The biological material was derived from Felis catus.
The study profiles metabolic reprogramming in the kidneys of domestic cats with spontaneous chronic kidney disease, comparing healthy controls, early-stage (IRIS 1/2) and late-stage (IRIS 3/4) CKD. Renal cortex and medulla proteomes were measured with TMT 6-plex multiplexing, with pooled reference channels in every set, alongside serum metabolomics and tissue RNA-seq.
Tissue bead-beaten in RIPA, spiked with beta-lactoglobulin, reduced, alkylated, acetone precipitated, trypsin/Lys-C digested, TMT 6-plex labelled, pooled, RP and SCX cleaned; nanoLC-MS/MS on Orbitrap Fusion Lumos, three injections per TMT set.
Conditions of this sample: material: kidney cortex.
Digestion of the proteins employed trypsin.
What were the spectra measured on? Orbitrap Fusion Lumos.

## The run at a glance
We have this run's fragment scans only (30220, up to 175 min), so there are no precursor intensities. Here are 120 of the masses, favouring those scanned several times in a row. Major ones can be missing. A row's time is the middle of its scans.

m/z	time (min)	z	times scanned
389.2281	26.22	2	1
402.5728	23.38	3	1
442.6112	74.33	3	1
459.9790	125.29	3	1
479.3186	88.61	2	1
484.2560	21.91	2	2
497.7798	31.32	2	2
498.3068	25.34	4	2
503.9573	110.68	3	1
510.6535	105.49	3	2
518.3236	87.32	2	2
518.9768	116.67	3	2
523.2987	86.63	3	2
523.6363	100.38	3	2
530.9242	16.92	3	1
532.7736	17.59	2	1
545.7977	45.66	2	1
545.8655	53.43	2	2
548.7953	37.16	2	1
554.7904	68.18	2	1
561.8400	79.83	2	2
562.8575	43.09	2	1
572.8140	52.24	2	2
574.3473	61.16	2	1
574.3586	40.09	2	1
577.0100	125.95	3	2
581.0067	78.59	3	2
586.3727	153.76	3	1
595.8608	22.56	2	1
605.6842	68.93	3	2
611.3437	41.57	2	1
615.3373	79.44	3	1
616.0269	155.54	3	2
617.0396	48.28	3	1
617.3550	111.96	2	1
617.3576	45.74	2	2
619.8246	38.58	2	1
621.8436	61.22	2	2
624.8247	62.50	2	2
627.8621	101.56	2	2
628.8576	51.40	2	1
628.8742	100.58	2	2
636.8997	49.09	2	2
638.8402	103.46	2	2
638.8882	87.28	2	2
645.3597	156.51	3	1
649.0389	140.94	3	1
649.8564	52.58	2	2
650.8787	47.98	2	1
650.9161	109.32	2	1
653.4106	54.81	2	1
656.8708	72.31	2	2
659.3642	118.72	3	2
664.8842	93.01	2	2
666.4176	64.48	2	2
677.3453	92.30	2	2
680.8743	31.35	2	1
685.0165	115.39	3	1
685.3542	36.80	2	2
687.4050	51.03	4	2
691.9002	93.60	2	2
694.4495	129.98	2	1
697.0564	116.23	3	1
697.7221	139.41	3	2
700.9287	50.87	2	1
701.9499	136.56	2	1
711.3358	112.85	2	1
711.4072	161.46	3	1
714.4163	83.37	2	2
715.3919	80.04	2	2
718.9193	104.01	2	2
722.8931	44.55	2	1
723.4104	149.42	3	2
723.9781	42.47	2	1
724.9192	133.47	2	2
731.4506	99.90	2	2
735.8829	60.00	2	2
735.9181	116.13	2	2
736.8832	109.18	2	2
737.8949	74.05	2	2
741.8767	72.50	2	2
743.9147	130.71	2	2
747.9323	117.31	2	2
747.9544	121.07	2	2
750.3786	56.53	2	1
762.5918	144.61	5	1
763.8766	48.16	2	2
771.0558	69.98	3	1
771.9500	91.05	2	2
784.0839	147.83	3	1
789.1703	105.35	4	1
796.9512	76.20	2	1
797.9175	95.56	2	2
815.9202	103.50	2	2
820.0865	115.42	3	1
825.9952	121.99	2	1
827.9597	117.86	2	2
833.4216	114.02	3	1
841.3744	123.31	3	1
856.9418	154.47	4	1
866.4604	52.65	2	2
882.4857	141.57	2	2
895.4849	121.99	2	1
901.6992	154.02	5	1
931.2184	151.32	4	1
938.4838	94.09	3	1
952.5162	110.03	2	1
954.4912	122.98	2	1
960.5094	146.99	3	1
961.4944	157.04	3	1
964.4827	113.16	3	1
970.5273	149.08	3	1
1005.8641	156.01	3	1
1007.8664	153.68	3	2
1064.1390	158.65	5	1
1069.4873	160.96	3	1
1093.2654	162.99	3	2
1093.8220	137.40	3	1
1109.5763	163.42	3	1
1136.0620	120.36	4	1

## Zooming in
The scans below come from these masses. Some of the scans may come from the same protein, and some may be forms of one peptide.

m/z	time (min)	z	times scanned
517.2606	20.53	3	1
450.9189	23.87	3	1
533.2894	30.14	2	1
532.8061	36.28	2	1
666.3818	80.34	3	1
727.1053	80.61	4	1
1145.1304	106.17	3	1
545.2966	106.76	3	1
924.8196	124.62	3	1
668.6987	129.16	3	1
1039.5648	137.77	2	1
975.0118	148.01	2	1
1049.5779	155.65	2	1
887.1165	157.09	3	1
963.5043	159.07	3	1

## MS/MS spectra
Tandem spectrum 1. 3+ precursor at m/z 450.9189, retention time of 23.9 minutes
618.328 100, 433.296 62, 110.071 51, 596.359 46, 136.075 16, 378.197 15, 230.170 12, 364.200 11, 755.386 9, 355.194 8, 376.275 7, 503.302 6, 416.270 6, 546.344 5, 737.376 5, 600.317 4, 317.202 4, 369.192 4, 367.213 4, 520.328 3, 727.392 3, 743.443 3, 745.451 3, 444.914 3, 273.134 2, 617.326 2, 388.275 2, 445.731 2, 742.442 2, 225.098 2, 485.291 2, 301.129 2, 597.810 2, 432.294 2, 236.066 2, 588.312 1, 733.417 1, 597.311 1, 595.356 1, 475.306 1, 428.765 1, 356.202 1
Fragment assignments:
376.275 → y1 +K(tmt)
433.296 → y2 +G
596.359 → y3 +Y
733.417 → y4 +H
367.213 → y4^2
317.202 → b1 +(tmt)-S
416.270 → b2 +V
503.302 → b3 +S
618.328 → b4 +D
755.386 → b5 +H
378.197 → b5^2
485.291 → b3-H2O
600.317 → b4-H2O
737.376 → b5-H2O
369.192 → b5-H2O^2
388.275 → a2
475.306 → a3
727.392 → a5
444.914 → precursor-H2O^3
273.134 → HY-CO internal
301.129 → HY internal
110.071 → Imm-H
136.075 → Imm-Y
230.170 → tag ion
Assignment: (tmt)-SVSDHYGK(tmt)
Confidence in the match: near certain, 99%

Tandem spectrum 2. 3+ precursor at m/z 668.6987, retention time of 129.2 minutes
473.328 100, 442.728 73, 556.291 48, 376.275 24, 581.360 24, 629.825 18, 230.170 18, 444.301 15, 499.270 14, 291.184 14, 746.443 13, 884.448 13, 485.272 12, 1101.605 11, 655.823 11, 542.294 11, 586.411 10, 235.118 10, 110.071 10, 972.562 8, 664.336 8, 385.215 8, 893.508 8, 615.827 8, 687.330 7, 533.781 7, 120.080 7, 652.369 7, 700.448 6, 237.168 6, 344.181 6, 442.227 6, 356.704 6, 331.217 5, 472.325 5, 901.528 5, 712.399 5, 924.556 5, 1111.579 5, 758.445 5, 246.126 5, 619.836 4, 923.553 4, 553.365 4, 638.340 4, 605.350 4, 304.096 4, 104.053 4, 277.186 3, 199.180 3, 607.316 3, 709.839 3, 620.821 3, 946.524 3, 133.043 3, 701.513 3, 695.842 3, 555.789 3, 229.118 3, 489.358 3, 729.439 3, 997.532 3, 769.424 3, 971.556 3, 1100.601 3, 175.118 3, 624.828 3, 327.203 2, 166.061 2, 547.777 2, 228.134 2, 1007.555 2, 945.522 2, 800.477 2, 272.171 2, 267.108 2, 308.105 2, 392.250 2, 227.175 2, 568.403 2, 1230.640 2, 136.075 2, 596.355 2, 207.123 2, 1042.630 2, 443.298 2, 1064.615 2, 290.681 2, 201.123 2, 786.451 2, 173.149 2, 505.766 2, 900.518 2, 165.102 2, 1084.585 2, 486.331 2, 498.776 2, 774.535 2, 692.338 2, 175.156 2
Fragment assignments:
376.275 → y1 +K(tmt)
473.328 → y2 +P
237.168 → y2^2
586.411 → y3 +L
746.443 → y4 +C(cam)
893.508 → y5 +F
1007.555 → y6 +N
331.217 → b1 +(tmt)-T
444.301 → b2 +I
581.360 → b3 +H
291.184 → b3^2
712.399 → b4 +M
356.704 → b4^2
769.424 → b5 +G
385.215 → b5^2
884.448 → b6 +D
442.728 → b6^2
997.532 → b7 +L
499.270 → b7^2
1111.579 → b8 +N
556.291 → b8^2
629.825 → b9^2 +F
709.839 → b10^2 +C(cam)
568.403 → y3-H2O
547.777 → b8-NH3^2
620.821 → b9-H2O^2
553.365 → a3
201.123 → DL-CO internal
228.134 → LN internal
229.118 → DL internal
304.096 → MGD internal
308.105 → FC(cam) internal
104.053 → Imm-M
110.071 → Imm-H
120.080 → Imm-F
133.043 → Imm-C(cam)
230.170 → tag ion
Assignment: (tmt)-TIHMGDLNFC(cam)LPK(tmt)
Confidence in the match: near certain, 99%

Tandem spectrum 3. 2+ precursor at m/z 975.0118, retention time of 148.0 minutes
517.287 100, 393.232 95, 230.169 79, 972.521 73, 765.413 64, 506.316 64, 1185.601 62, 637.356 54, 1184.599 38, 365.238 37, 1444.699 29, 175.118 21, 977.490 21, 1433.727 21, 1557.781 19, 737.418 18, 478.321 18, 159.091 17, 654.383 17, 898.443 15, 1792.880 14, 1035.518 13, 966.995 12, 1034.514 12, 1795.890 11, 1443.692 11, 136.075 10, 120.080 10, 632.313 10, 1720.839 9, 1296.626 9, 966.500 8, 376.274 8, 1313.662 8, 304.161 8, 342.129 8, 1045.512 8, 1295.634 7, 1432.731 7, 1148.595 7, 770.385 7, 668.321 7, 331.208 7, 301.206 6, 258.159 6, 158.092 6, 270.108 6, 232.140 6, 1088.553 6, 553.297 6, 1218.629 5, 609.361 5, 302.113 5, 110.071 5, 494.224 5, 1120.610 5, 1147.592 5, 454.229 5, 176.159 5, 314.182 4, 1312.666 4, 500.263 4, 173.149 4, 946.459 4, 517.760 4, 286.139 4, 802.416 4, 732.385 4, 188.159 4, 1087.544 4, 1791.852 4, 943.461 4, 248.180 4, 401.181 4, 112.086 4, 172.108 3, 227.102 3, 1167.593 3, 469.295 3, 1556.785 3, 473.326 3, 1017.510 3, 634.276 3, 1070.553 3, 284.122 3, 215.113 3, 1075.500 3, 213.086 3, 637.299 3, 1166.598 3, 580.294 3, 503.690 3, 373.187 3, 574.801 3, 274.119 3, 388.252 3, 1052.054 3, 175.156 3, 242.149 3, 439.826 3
Fragment assignments:
175.118 → y1 +R
232.140 → y2 +G
331.208 → y3 +V
517.287 → y4 +W
632.313 → y5 +D
802.416 → y7 +AV
972.521 → y9 +GL
1087.544 → y10 +D
1184.599 → y11 +P
1312.666 → y12 +Q
1443.692 → y13 +M
1556.785 → y14 +I
393.232 → b1 +(tmt)-Y
506.316 → b2 +I
637.356 → b3 +M
765.413 → b4 +Q
977.490 → b6 +PD
1034.514 → b7 +G
1147.592 → b8 +L
1218.629 → b9 +A
1432.731 → b11 +VD
158.092 → y1-NH3
215.113 → y2-NH3
314.182 → y3-NH3
500.263 → y4-NH3
1166.598 → y11-H2O
1295.634 → y12-NH3
770.385 → y14-NH3^2
365.238 → a1
478.321 → a2
609.361 → a3
737.418 → a4
966.500 → precursor-NH3^2
213.086 → PD internal
242.149 → GLA internal
270.108 → PDG internal
274.119 → DW-CO internal
286.139 → DGL internal
302.113 → DW internal
373.187 → IMQ internal
401.181 → VDW internal
454.229 → PDGLA internal
553.297 → PDGLAV internal
112.086 → Imm-R-NH3
136.075 → Imm-Y
159.091 → Imm-W
230.169 → tag ion
966.995 → precursor-NH3^2 isotope
1035.518 → b7 isotope
1167.593 → y11-H2O isotope
Assignment: (tmt)-YIMQPDGLAVDWVGR
Confidence in the match: near certain, 99%

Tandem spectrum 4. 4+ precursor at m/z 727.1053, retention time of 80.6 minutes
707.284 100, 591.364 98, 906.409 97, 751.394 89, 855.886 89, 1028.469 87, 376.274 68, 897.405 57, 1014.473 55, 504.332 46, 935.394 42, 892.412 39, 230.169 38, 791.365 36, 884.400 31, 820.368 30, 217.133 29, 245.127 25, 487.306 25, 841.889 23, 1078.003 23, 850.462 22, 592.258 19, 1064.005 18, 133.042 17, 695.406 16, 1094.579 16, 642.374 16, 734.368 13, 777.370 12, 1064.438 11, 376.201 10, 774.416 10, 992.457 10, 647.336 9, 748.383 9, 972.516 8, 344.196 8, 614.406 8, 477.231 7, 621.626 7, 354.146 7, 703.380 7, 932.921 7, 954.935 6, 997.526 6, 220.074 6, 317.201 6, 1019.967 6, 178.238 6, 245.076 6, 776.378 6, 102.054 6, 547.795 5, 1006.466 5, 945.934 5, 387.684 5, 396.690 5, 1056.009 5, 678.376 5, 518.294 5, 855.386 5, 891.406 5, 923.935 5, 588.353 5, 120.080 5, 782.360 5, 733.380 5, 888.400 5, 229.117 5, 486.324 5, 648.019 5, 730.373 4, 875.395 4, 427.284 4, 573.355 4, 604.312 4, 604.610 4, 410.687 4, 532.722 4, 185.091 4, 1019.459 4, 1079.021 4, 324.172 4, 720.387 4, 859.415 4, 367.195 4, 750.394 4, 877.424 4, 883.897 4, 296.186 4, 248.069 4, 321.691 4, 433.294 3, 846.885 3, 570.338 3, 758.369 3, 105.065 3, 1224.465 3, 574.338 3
Fragment assignments:
376.274 → y1 +K(tmt)
504.332 → y2 +Q
591.364 → y3 +S
296.186 → y3^2
751.394 → y4 +C(cam)
376.201 → y4^2
850.462 → y5 +V
997.526 → y6 +F
1094.579 → y7 +P
547.795 → y7^2
317.201 → b1 +(tmt)-S
477.231 → b2 +C(cam)
592.258 → b3 +D
707.284 → b4 +D
820.368 → b5 +I
935.394 → b6 +D
1064.438 → b7 +E
1224.465 → b8 +C(cam)
791.365 → b9^2 +K(tmt)
855.886 → b10^2 +E
906.409 → b11^2 +T
954.935 → b12^2 +P
1028.469 → b13^2 +F
1078.003 → b14^2 +V
486.324 → y2-H2O
487.306 → y2-NH3
573.355 → y3-H2O
574.338 → y3-NH3
733.380 → y4-H2O
734.368 → y4-NH3
367.195 → y4-H2O^2
782.360 → b9-H2O^2
846.885 → b10-H2O^2
897.405 → b11-H2O^2
945.934 → b12-H2O^2
1019.459 → b13-H2O^2
217.133 → PF-CO internal
220.074 → C(cam)S-CO internal
229.117 → DI internal
245.076 → DE internal
245.127 → PF internal
248.069 → C(cam)S internal
344.196 → PFV internal
518.294 → C(cam)K(tmt) internal
588.353 → K(tmt)ET internal
647.336 → EC(cam)K(tmt) internal
748.383 → C(cam)K(tmt)ET internal
776.378 → EC(cam)K(tmt)E internal
102.054 → Imm-E
120.080 → Imm-F
133.042 → Imm-C(cam)
230.169 → tag ion
1019.967 → b13-H2O^2 isotope
Assignment: (tmt)-SC(cam)DDIDEC(cam)K(tmt)ETPFVC(cam)SQK(tmt)
Confidence in the match: near certain, 99%

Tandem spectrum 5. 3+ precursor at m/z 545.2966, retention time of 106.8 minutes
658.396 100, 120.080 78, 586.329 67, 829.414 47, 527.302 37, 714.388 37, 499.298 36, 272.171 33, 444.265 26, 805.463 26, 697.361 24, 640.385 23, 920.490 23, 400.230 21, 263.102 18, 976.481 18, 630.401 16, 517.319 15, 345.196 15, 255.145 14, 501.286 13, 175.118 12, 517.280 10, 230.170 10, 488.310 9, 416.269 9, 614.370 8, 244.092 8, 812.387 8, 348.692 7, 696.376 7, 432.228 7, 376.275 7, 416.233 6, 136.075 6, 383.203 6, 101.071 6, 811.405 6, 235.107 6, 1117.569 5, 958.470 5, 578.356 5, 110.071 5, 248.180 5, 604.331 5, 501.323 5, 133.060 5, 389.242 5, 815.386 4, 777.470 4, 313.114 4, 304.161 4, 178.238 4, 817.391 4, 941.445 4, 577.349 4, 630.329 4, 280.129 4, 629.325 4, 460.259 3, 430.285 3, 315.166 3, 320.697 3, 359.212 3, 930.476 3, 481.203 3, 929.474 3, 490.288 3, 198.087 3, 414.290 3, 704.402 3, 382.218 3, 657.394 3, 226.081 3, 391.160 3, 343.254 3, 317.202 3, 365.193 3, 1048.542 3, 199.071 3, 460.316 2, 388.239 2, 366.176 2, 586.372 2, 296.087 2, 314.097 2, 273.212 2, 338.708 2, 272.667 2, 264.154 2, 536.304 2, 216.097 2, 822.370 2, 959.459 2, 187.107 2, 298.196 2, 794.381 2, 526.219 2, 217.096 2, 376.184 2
Fragment assignments:
175.118 → y1 +R
272.171 → y2 +P
400.230 → y3 +Q
499.298 → y4 +V
586.329 → y5 +S
714.388 → y6 +Q
829.414 → y7 +D
976.481 → y8 +F
345.196 → b1 +(tmt)-D
444.265 → b2 +V
658.396 → b4 +TI
805.463 → b5 +F
920.490 → b6 +D
1048.542 → b7 +Q
255.145 → y2-NH3
382.218 → y3-H2O
383.203 → y3-NH3
696.376 → y6-H2O
697.361 → y6-NH3
348.692 → y6-H2O^2
811.405 → y7-H2O
812.387 → y7-NH3
958.470 → y8-H2O
959.459 → y8-NH3
527.302 → b3-H2O
640.385 → b4-H2O
1117.569 → b8-H2O
317.202 → a1
416.269 → a2
517.319 → a3
630.401 → a4
777.470 → a5
187.107 → SV internal
198.087 → QS-H2O internal
216.097 → QS internal
235.107 → FD-CO internal
244.092 → DQ internal
263.102 → FD internal
315.166 → QSV internal
376.184 → IFD internal
391.160 → FDQ internal
101.071 → Imm-Q
120.080 → Imm-F
230.170 → tag ion
Assignment: (tmt)-DVTIFDQSVQPR
Confidence in the match: near certain, 99%

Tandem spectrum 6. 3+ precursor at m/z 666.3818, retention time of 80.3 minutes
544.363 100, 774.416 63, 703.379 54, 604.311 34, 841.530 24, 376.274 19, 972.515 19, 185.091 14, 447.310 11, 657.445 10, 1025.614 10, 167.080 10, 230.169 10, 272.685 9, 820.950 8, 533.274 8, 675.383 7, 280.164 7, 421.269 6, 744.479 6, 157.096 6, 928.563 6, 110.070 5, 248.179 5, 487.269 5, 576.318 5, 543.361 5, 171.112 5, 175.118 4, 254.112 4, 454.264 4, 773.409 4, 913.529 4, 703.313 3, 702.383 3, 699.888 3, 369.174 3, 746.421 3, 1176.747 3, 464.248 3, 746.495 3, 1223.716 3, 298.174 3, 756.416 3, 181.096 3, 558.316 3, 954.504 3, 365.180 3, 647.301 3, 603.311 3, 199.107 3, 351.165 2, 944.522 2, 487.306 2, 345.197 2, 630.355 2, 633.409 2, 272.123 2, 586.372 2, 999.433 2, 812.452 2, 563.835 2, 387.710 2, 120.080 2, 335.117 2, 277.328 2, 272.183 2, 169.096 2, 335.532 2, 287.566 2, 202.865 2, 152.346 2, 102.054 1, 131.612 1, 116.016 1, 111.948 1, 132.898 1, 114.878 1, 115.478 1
Fragment assignments:
376.274 → y1 +K(tmt)
447.310 → y2 +A
544.363 → y3 +P
272.685 → y3^2
657.445 → y4 +L
744.479 → y5 +S
841.530 → y6 +P
421.269 → y6^2
928.563 → y7 +S
1025.614 → y8 +P
563.835 → y9^2 +T
1223.716 → y10 +P
345.197 → b1 +(tmt)-D
533.274 → b3 +ST
604.311 → b4 +A
703.379 → b5 +V
774.416 → b6 +A
972.515 → b8 +PT
954.504 → b8-H2O
576.318 → a4
675.383 → a5
746.421 → a6
944.522 → a8
157.096 → PS-CO internal
167.080 → PS-H2O internal
169.096 → AP internal
171.112 → AV internal
181.096 → PT-H2O internal
185.091 → PS internal
199.107 → PT internal
254.112 → SPS-H2O internal
272.123 → SPS internal
280.164 → PSL-H2O internal
298.174 → PSL internal
369.174 → PSPS internal
230.169 → tag ion
Assignment: (tmt)-DSTAVAPTPSPSLPAK(tmt)
Confidence in the match: near certain, 99%

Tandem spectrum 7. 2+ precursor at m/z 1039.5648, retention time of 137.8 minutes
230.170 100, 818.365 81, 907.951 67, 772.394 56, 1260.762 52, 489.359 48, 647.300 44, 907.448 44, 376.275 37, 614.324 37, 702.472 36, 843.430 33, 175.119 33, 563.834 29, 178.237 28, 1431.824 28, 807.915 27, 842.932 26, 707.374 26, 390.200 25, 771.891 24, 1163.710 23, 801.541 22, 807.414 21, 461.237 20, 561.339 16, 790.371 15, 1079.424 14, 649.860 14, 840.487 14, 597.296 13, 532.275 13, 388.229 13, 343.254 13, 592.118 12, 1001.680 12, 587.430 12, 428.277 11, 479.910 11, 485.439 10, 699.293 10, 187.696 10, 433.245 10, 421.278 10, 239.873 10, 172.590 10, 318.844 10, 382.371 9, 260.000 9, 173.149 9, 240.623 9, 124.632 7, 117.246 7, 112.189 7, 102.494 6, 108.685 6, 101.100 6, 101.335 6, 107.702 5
Fragment assignments:
175.119 → y1 +R
388.229 → y3 +NV
614.324 → y5 +PE
840.487 → y7 +LL
1163.710 → y10 +PLL
1260.762 → y11 +P
1431.824 → y13 +GN
390.200 → b1 +(tmt)-C(cam)
461.237 → b2 +A
532.275 → b3 +A
647.300 → b4 +D
818.365 → b6 +GN
597.296 → y5-NH3
433.245 → a2
790.371 → a6
421.278 → PPLL internal
230.170 → tag ion
Assignment: (tmt)-C(cam)AADGNPPLLLLPENVR
Confidence in the match: near certain, 99%

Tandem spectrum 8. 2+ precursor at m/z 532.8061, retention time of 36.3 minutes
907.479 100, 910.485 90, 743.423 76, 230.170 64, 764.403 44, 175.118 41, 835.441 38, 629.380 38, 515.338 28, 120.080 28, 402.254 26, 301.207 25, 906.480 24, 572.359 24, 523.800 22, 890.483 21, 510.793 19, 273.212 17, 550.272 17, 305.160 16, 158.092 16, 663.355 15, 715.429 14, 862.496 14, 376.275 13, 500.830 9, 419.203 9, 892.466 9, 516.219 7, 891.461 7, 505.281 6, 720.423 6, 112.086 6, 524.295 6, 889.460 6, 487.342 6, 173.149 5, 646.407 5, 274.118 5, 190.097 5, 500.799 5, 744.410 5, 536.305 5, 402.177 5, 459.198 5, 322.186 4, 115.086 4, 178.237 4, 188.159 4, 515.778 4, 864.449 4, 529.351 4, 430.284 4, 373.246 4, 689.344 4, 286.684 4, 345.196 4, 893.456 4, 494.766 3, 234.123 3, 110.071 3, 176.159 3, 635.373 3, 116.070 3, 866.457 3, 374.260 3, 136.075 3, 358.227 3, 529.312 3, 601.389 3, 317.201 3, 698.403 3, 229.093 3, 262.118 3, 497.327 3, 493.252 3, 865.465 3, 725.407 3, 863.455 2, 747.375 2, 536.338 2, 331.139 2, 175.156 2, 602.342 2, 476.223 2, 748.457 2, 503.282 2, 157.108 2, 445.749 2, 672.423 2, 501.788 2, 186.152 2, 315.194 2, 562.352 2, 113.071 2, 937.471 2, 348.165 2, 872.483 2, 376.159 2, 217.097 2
Fragment assignments:
175.118 → y1 +R
322.186 → y2 +F
493.252 → y4 +GN
550.272 → y5 +G
663.355 → y6 +L
764.403 → y7 +T
301.207 → b1 +(tmt)-A
402.254 → b2 +T
515.338 → b3 +L
572.359 → b4 +G
629.380 → b5 +G
743.423 → b6 +N
890.483 → b7 +F
157.108 → y1-H2O
158.092 → y1-NH3
305.160 → y2-NH3
419.203 → y3-NH3
476.223 → y4-NH3
747.375 → y7-NH3
497.327 → b3-H2O
725.407 → b6-H2O
872.483 → b7-H2O
273.212 → a1
374.260 → a2
487.342 → a3
601.389 → a5
715.429 → a6
862.496 → a7
523.800 → precursor-H2O^2
524.295 → precursor-NH3^2
229.093 → GGN internal
234.123 → NF-CO internal
262.118 → NF internal
376.159 → GGNF internal
112.086 → Imm-R-NH3
120.080 → Imm-F
230.170 → tag ion
Assignment: (tmt)-ATLGGNFR
Confidence in the match: near certain, 99%

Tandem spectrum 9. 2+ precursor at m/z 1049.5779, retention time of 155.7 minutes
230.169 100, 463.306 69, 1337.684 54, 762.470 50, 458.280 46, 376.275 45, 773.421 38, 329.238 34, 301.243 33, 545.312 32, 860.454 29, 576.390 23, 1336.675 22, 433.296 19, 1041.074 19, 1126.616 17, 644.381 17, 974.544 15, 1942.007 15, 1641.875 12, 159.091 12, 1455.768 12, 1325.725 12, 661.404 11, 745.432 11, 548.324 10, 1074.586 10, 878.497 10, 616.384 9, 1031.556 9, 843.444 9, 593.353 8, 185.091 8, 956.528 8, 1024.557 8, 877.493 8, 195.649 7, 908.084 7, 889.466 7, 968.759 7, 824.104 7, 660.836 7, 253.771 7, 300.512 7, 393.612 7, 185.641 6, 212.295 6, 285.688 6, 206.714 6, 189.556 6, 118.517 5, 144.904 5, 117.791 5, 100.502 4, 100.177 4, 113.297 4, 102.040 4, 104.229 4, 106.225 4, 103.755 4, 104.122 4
Fragment assignments:
376.275 → y1 +K(tmt)
463.306 → y2 +S
576.390 → y3 +I
762.470 → y4 +W
877.493 → y5 +D
1024.557 → y6 +F
1325.725 → y9 +SLT
329.238 → b1 +(tmt)-V
458.280 → b2 +E
545.312 → b3 +S
644.381 → b4 +V
773.421 → b5 +E
860.454 → b6 +S
1074.586 → b8 +LT
1336.675 → b10 +FD
301.243 → a1
616.384 → a4
745.432 → a5
159.091 → Imm-W
230.169 → tag ion
Assignment: (tmt)-VESVESLTFDWISK(tmt)
Confidence in the match: near certain, 99%

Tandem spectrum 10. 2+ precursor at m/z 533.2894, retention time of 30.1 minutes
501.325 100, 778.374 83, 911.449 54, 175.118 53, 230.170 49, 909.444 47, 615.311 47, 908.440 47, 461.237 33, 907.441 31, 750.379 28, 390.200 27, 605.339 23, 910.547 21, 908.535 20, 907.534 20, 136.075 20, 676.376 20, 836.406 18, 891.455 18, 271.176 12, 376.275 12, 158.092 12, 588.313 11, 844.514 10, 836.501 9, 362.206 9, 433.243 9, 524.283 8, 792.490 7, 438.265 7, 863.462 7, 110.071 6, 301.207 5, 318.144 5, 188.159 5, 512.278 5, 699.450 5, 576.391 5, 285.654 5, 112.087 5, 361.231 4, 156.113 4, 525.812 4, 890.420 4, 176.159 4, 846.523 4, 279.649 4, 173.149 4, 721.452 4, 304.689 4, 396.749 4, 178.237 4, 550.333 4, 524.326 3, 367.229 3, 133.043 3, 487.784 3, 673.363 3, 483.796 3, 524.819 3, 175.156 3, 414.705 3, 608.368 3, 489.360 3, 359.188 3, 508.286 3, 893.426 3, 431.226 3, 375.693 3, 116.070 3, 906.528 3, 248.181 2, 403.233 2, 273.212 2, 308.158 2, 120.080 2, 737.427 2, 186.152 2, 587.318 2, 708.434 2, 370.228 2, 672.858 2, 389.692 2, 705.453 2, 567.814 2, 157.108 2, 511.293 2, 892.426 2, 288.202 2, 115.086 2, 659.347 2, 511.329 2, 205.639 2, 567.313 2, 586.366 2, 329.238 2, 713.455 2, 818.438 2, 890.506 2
Fragment assignments:
175.118 → y1 +R
288.202 → y2 +L
508.286 → y4 +GY
605.339 → y5 +P
676.376 → y6 +A
390.200 → b1 +(tmt)-C(cam)
461.237 → b2 +A
615.311 → b4 +PG
778.374 → b5 +Y
891.455 → b6 +L
157.108 → y1-H2O
158.092 → y1-NH3
271.176 → y2-NH3
588.313 → y5-NH3
659.347 → y6-NH3
362.206 → a1
433.243 → a2
587.318 → a4
750.379 → a5
863.462 → a6
524.283 → precursor-H2O^2
318.144 → PGY internal
431.226 → PGYL internal
112.087 → Imm-R-NH3
133.043 → Imm-C(cam)
136.075 → Imm-Y
230.170 → tag ion
Assignment: (tmt)-C(cam)APGYLR
Confidence in the match: near certain, 99%

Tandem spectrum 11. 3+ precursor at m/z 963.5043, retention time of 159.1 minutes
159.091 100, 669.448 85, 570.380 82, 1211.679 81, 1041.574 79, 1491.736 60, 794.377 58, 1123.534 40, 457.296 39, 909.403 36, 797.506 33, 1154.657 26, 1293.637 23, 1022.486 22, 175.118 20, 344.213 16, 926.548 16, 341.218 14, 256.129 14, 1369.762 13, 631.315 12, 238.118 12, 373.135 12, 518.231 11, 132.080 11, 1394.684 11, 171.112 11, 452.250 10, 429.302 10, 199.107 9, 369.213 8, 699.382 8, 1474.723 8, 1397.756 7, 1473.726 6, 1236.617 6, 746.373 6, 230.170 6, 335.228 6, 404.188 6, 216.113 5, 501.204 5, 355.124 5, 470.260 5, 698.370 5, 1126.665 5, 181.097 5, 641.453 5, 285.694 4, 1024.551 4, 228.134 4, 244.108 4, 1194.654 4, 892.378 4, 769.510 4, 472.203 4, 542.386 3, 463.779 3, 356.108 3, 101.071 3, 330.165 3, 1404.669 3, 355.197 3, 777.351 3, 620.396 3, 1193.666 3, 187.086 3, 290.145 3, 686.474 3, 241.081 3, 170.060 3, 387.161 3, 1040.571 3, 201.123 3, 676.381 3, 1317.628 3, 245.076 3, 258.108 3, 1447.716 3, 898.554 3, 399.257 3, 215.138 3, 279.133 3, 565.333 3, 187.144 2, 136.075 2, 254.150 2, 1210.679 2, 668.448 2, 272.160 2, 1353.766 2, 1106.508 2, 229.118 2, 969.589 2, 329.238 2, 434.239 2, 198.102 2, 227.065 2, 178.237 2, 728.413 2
Fragment assignments:
175.118 → y1 +R
290.145 → y2 +D
404.188 → y3 +N
518.231 → y4 +N
631.315 → y5 +L
794.377 → y6 +Y
909.403 → y7 +D
1022.486 → y8 +I
1123.534 → y9 +T
1236.617 → y10 +L
1293.637 → y11 +G
1394.684 → y12 +T
1491.736 → y13 +P
746.373 → y13^2
344.213 → b1 +(tmt)-N
457.296 → b2 +I
570.380 → b3 +L
669.448 → b4 +V
797.506 → b5 +Q
926.548 → b6 +E
1041.574 → b7 +D
1154.657 → b8 +L
1211.679 → b9 +G
1397.756 → b10 +W
387.161 → y3-NH3
501.204 → y4-NH3
777.351 → y6-NH3
892.378 → y7-NH3
1106.508 → y9-NH3
1473.726 → y13-H2O
1474.723 → y13-NH3
1024.551 → b7-NH3
1193.666 → b9-H2O
1194.654 → b9-NH3
429.302 → a2
542.386 → a3
641.453 → a4
769.510 → a5
898.554 → a6
1126.665 → a8
1369.762 → a10
171.112 → LG internal
181.097 → PT-H2O internal
187.144 → LT-CO internal
199.107 → PT internal
201.123 → DL-CO internal
215.138 → LT internal
216.113 → GW-CO internal
227.065 → ED-H2O internal
228.134 → VQ internal
229.118 → DL internal
238.118 → PTG-H2O internal
244.108 → GW internal
245.076 → ED internal
254.150 → TGL-H2O internal
256.129 → PTG internal
258.108 → QE internal
272.160 → TGL internal
330.165 → TID internal
341.218 → LVQ internal
355.124 → QED-H2O internal
369.213 → PTGL internal
373.135 → QED internal
470.260 → LVQE internal
472.203 → VQED internal
101.071 → Imm-Q
136.075 → Imm-Y
159.091 → Imm-W
230.170 → tag ion
Assignment: (tmt)-NILVQEDLGWPTGLTIDYLNNDR
Confidence in the match: near certain, 99%

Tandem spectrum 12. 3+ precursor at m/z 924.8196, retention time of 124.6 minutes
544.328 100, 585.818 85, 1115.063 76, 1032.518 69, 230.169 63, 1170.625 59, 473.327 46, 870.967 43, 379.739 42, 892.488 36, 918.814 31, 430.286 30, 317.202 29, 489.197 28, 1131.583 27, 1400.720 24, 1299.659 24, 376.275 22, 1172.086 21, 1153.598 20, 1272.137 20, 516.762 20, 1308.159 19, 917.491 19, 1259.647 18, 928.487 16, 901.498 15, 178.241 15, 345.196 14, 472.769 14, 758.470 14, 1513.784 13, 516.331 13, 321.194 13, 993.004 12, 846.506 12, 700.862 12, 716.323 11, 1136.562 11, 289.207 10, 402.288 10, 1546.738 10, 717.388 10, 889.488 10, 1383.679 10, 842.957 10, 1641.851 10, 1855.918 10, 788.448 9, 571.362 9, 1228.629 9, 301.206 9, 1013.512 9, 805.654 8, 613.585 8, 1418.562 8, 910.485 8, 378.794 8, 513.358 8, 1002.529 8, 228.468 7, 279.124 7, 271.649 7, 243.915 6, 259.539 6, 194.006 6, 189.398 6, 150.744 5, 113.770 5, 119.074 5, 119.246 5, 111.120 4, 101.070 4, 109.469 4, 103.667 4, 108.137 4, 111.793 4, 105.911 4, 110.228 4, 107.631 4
Fragment assignments:
376.275 → y1 +K(tmt)
473.327 → y2 +P
758.470 → y4 +RE
379.739 → y4^2
472.769 → y6^2 +AD
1170.625 → y8 +PE
585.818 → y8^2
1400.720 → y10 +TE
700.862 → y10^2
1641.851 → y12 +QI
870.967 → y13^2 +V
928.487 → y14^2 +D
993.004 → y15^2 +E
1115.063 → y17^2 +PF
1172.086 → y18^2 +N
1228.629 → y19^2 +L
317.202 → b1 +(tmt)-S
430.286 → b2 +L
544.328 → b3 +N
788.448 → b5 +PF
917.491 → b6 +E
1032.518 → b7 +D
1131.583 → b8 +V
1259.647 → b9 +Q
1153.598 → y8-NH3
289.207 → a1
402.288 → a2
516.331 → a3
918.814 → precursor-H2O^3
489.197 → PFED internal
716.323 → PFEDVQ internal
101.070 → Imm-Q
230.169 → tag ion
Assignment: (tmt)-SLNPFEDVQITEPEADREPK(tmt)
Confidence in the match: near certain, 99%

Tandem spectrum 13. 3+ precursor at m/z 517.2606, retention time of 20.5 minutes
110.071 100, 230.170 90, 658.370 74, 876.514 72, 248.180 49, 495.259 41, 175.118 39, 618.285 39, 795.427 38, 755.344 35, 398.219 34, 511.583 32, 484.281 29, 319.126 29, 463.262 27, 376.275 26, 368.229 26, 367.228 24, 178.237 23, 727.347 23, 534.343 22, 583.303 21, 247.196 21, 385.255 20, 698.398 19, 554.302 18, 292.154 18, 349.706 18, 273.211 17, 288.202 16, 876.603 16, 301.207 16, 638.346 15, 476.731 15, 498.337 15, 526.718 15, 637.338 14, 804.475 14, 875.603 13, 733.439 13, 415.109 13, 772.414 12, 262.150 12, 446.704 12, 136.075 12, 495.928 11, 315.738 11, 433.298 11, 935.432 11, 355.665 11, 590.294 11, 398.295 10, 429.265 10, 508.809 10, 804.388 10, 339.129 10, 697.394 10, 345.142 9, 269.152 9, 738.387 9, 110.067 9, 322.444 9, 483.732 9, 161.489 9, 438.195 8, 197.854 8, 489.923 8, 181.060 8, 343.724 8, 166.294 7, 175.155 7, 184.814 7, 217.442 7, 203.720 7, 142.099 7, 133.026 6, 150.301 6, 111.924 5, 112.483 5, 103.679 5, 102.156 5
Fragment assignments:
175.118 → y1 +R
288.202 → y2 +L
385.255 → y3 +P
498.337 → y4 +I
658.370 → y5 +C(cam)
795.427 → y6 +H
398.219 → y6^2
618.285 → b3 +(tmt)-C(cam)NN
755.344 → b4 +H
446.704 → b5^2 +H
526.718 → b6^2 +C(cam)
368.229 → y3-NH3
438.195 → b5-NH3^2
590.294 → a3
727.347 → a4
511.583 → precursor-NH3^3
110.071 → Imm-H
230.170 → tag ion
Assignment: (tmt)-C(cam)NNHHC(cam)IPLR
Confidence in the match: near certain, 99%

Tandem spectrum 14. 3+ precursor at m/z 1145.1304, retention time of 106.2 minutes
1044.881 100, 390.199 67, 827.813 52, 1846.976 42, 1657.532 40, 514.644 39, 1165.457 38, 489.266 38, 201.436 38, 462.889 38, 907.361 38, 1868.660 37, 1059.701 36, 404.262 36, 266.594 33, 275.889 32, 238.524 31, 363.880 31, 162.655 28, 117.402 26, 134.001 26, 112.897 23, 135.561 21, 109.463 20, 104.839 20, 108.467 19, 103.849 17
Fragment assignments:
907.361 → y7
827.813 → y13^2
1044.881 → y17^2
390.199 → b1 +(tmt)-C(cam)
489.266 → b2 +V
Assignment: (tmt)-C(cam)VPQWAVC(cam)N(deam)GFDDC(cam)RDNSDEQGC(cam)EER
Confidence in the match: toss-up, 60%

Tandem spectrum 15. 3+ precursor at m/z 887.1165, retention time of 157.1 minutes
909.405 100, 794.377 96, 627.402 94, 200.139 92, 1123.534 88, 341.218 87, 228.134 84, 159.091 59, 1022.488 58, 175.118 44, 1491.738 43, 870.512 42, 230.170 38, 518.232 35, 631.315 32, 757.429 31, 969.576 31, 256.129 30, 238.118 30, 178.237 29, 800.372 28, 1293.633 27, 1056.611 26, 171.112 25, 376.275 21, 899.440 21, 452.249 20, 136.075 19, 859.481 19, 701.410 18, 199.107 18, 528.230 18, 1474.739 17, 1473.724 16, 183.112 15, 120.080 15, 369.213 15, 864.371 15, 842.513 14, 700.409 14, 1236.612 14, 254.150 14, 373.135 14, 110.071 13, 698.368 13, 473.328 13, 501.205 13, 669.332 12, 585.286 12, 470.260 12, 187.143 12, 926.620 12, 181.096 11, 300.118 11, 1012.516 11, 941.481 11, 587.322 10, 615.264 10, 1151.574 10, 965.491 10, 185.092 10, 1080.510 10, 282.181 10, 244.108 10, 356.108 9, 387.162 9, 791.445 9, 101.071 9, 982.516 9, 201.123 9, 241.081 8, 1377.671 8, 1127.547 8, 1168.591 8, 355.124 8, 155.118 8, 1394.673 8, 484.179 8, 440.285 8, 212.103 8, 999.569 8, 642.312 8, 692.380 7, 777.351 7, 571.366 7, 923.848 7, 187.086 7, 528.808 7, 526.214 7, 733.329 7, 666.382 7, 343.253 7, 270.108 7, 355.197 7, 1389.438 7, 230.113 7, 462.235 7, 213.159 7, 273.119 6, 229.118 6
Against scan 11, this peptide measures about 229.16 Da lighter. Recurring here: that scan's y6, y7, y8, y9, y10, y11, y12 and y13. Shifted by that mass: that scan's b2 to 228.134, b3 to 341.218, b4 to 440.285, b9 to 982.516, b10 to 1168.591.
Fragment assignments:
175.118 → y1 +R
518.232 → y4 +NND
631.315 → y5 +L
794.377 → y6 +Y
909.405 → y7 +D
1022.488 → y8 +I
1123.534 → y9 +T
1236.612 → y10 +L
1293.633 → y11 +G
1394.673 → y12 +T
1491.738 → y13 +P
228.134 → b2 +NI
341.218 → b3 +L
440.285 → b4 +V
982.516 → b9
1168.591 → b10 +W
273.119 → y2-NH3
387.162 → y3-NH3
501.205 → y4-NH3
777.351 → y6-NH3
1377.671 → y12-NH3
1473.724 → y13-H2O
965.491 → b9-NH3
1151.574 → b10-NH3
200.139 → a2
171.112 → LG internal
181.096 → PT-H2O internal
199.107 → PT internal
201.123 → DL-CO internal
213.159 → LV internal
229.118 → DL internal
238.118 → PTG-H2O internal
244.108 → GW internal
256.129 → PTG internal
355.124 → QED-H2O internal
369.213 → PTGL internal
373.135 → QED internal
470.260 → LVQE internal
101.071 → Imm-Q
136.075 → Imm-Y
159.091 → Imm-W
1474.739 → y13-H2O isotope
Assignment: NILVQEDLGWPTGLTIDYLNNDR
Confidence in the match: near certain, 99%

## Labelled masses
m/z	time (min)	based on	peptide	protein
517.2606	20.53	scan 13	(tmt)-C(cam)NNHHC(cam)IPLR	LRP2
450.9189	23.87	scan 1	(tmt)-SVSDHYGK(tmt)	LRP2
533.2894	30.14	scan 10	(tmt)-C(cam)APGYLR	LRP2
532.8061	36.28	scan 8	(tmt)-ATLGGNFR	LRP2
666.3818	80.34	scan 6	(tmt)-DSTAVAPTPSPSLPAK(tmt)	LRP2
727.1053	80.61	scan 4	(tmt)-SC(cam)DDIDEC(cam)K(tmt)ETPFVC(cam)SQK(tmt)	LRP2
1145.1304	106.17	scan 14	(tmt)-C(cam)VPQWAVC(cam)N(deam)GFDDC(cam)RDNSDEQGC(cam)EER (uncertain)	LRP2, if the peptide is right
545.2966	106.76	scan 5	(tmt)-DVTIFDQSVQPR	LRP2
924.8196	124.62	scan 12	(tmt)-SLNPFEDVQITEPEADREPK(tmt)	RAB11FIP1
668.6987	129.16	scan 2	(tmt)-TIHMGDLNFC(cam)LPK(tmt)	LRP2
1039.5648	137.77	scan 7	(tmt)-C(cam)AADGNPPLLLLPENVR	LRP2
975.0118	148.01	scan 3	(tmt)-YIMQPDGLAVDWVGR	LRP2
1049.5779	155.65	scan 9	(tmt)-VESVESLTFDWISK(tmt)	LRP2
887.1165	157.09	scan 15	NILVQEDLGWPTGLTIDYLNNDR	LRP2
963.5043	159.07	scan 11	(tmt)-NILVQEDLGWPTGLTIDYLNNDR	LRP2

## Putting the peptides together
- Scans 1, 2, 3, 4, 5, 6, 7, 8, 9, 10, 11, 13 and 15: 12 peptides of EGF-like domain-containing protein (LRP2, A0ABI8A380). These scans cover residues 781-794, 2326-2337, 2536-2543, 3149-3166, 3178-3184, 3499-3511, 3725-3734, 4036-4043, 4045-4061, 4138-4152, 4219-4241 and 4605-4620 of its 4651 residues. Scan 14 may belong here too.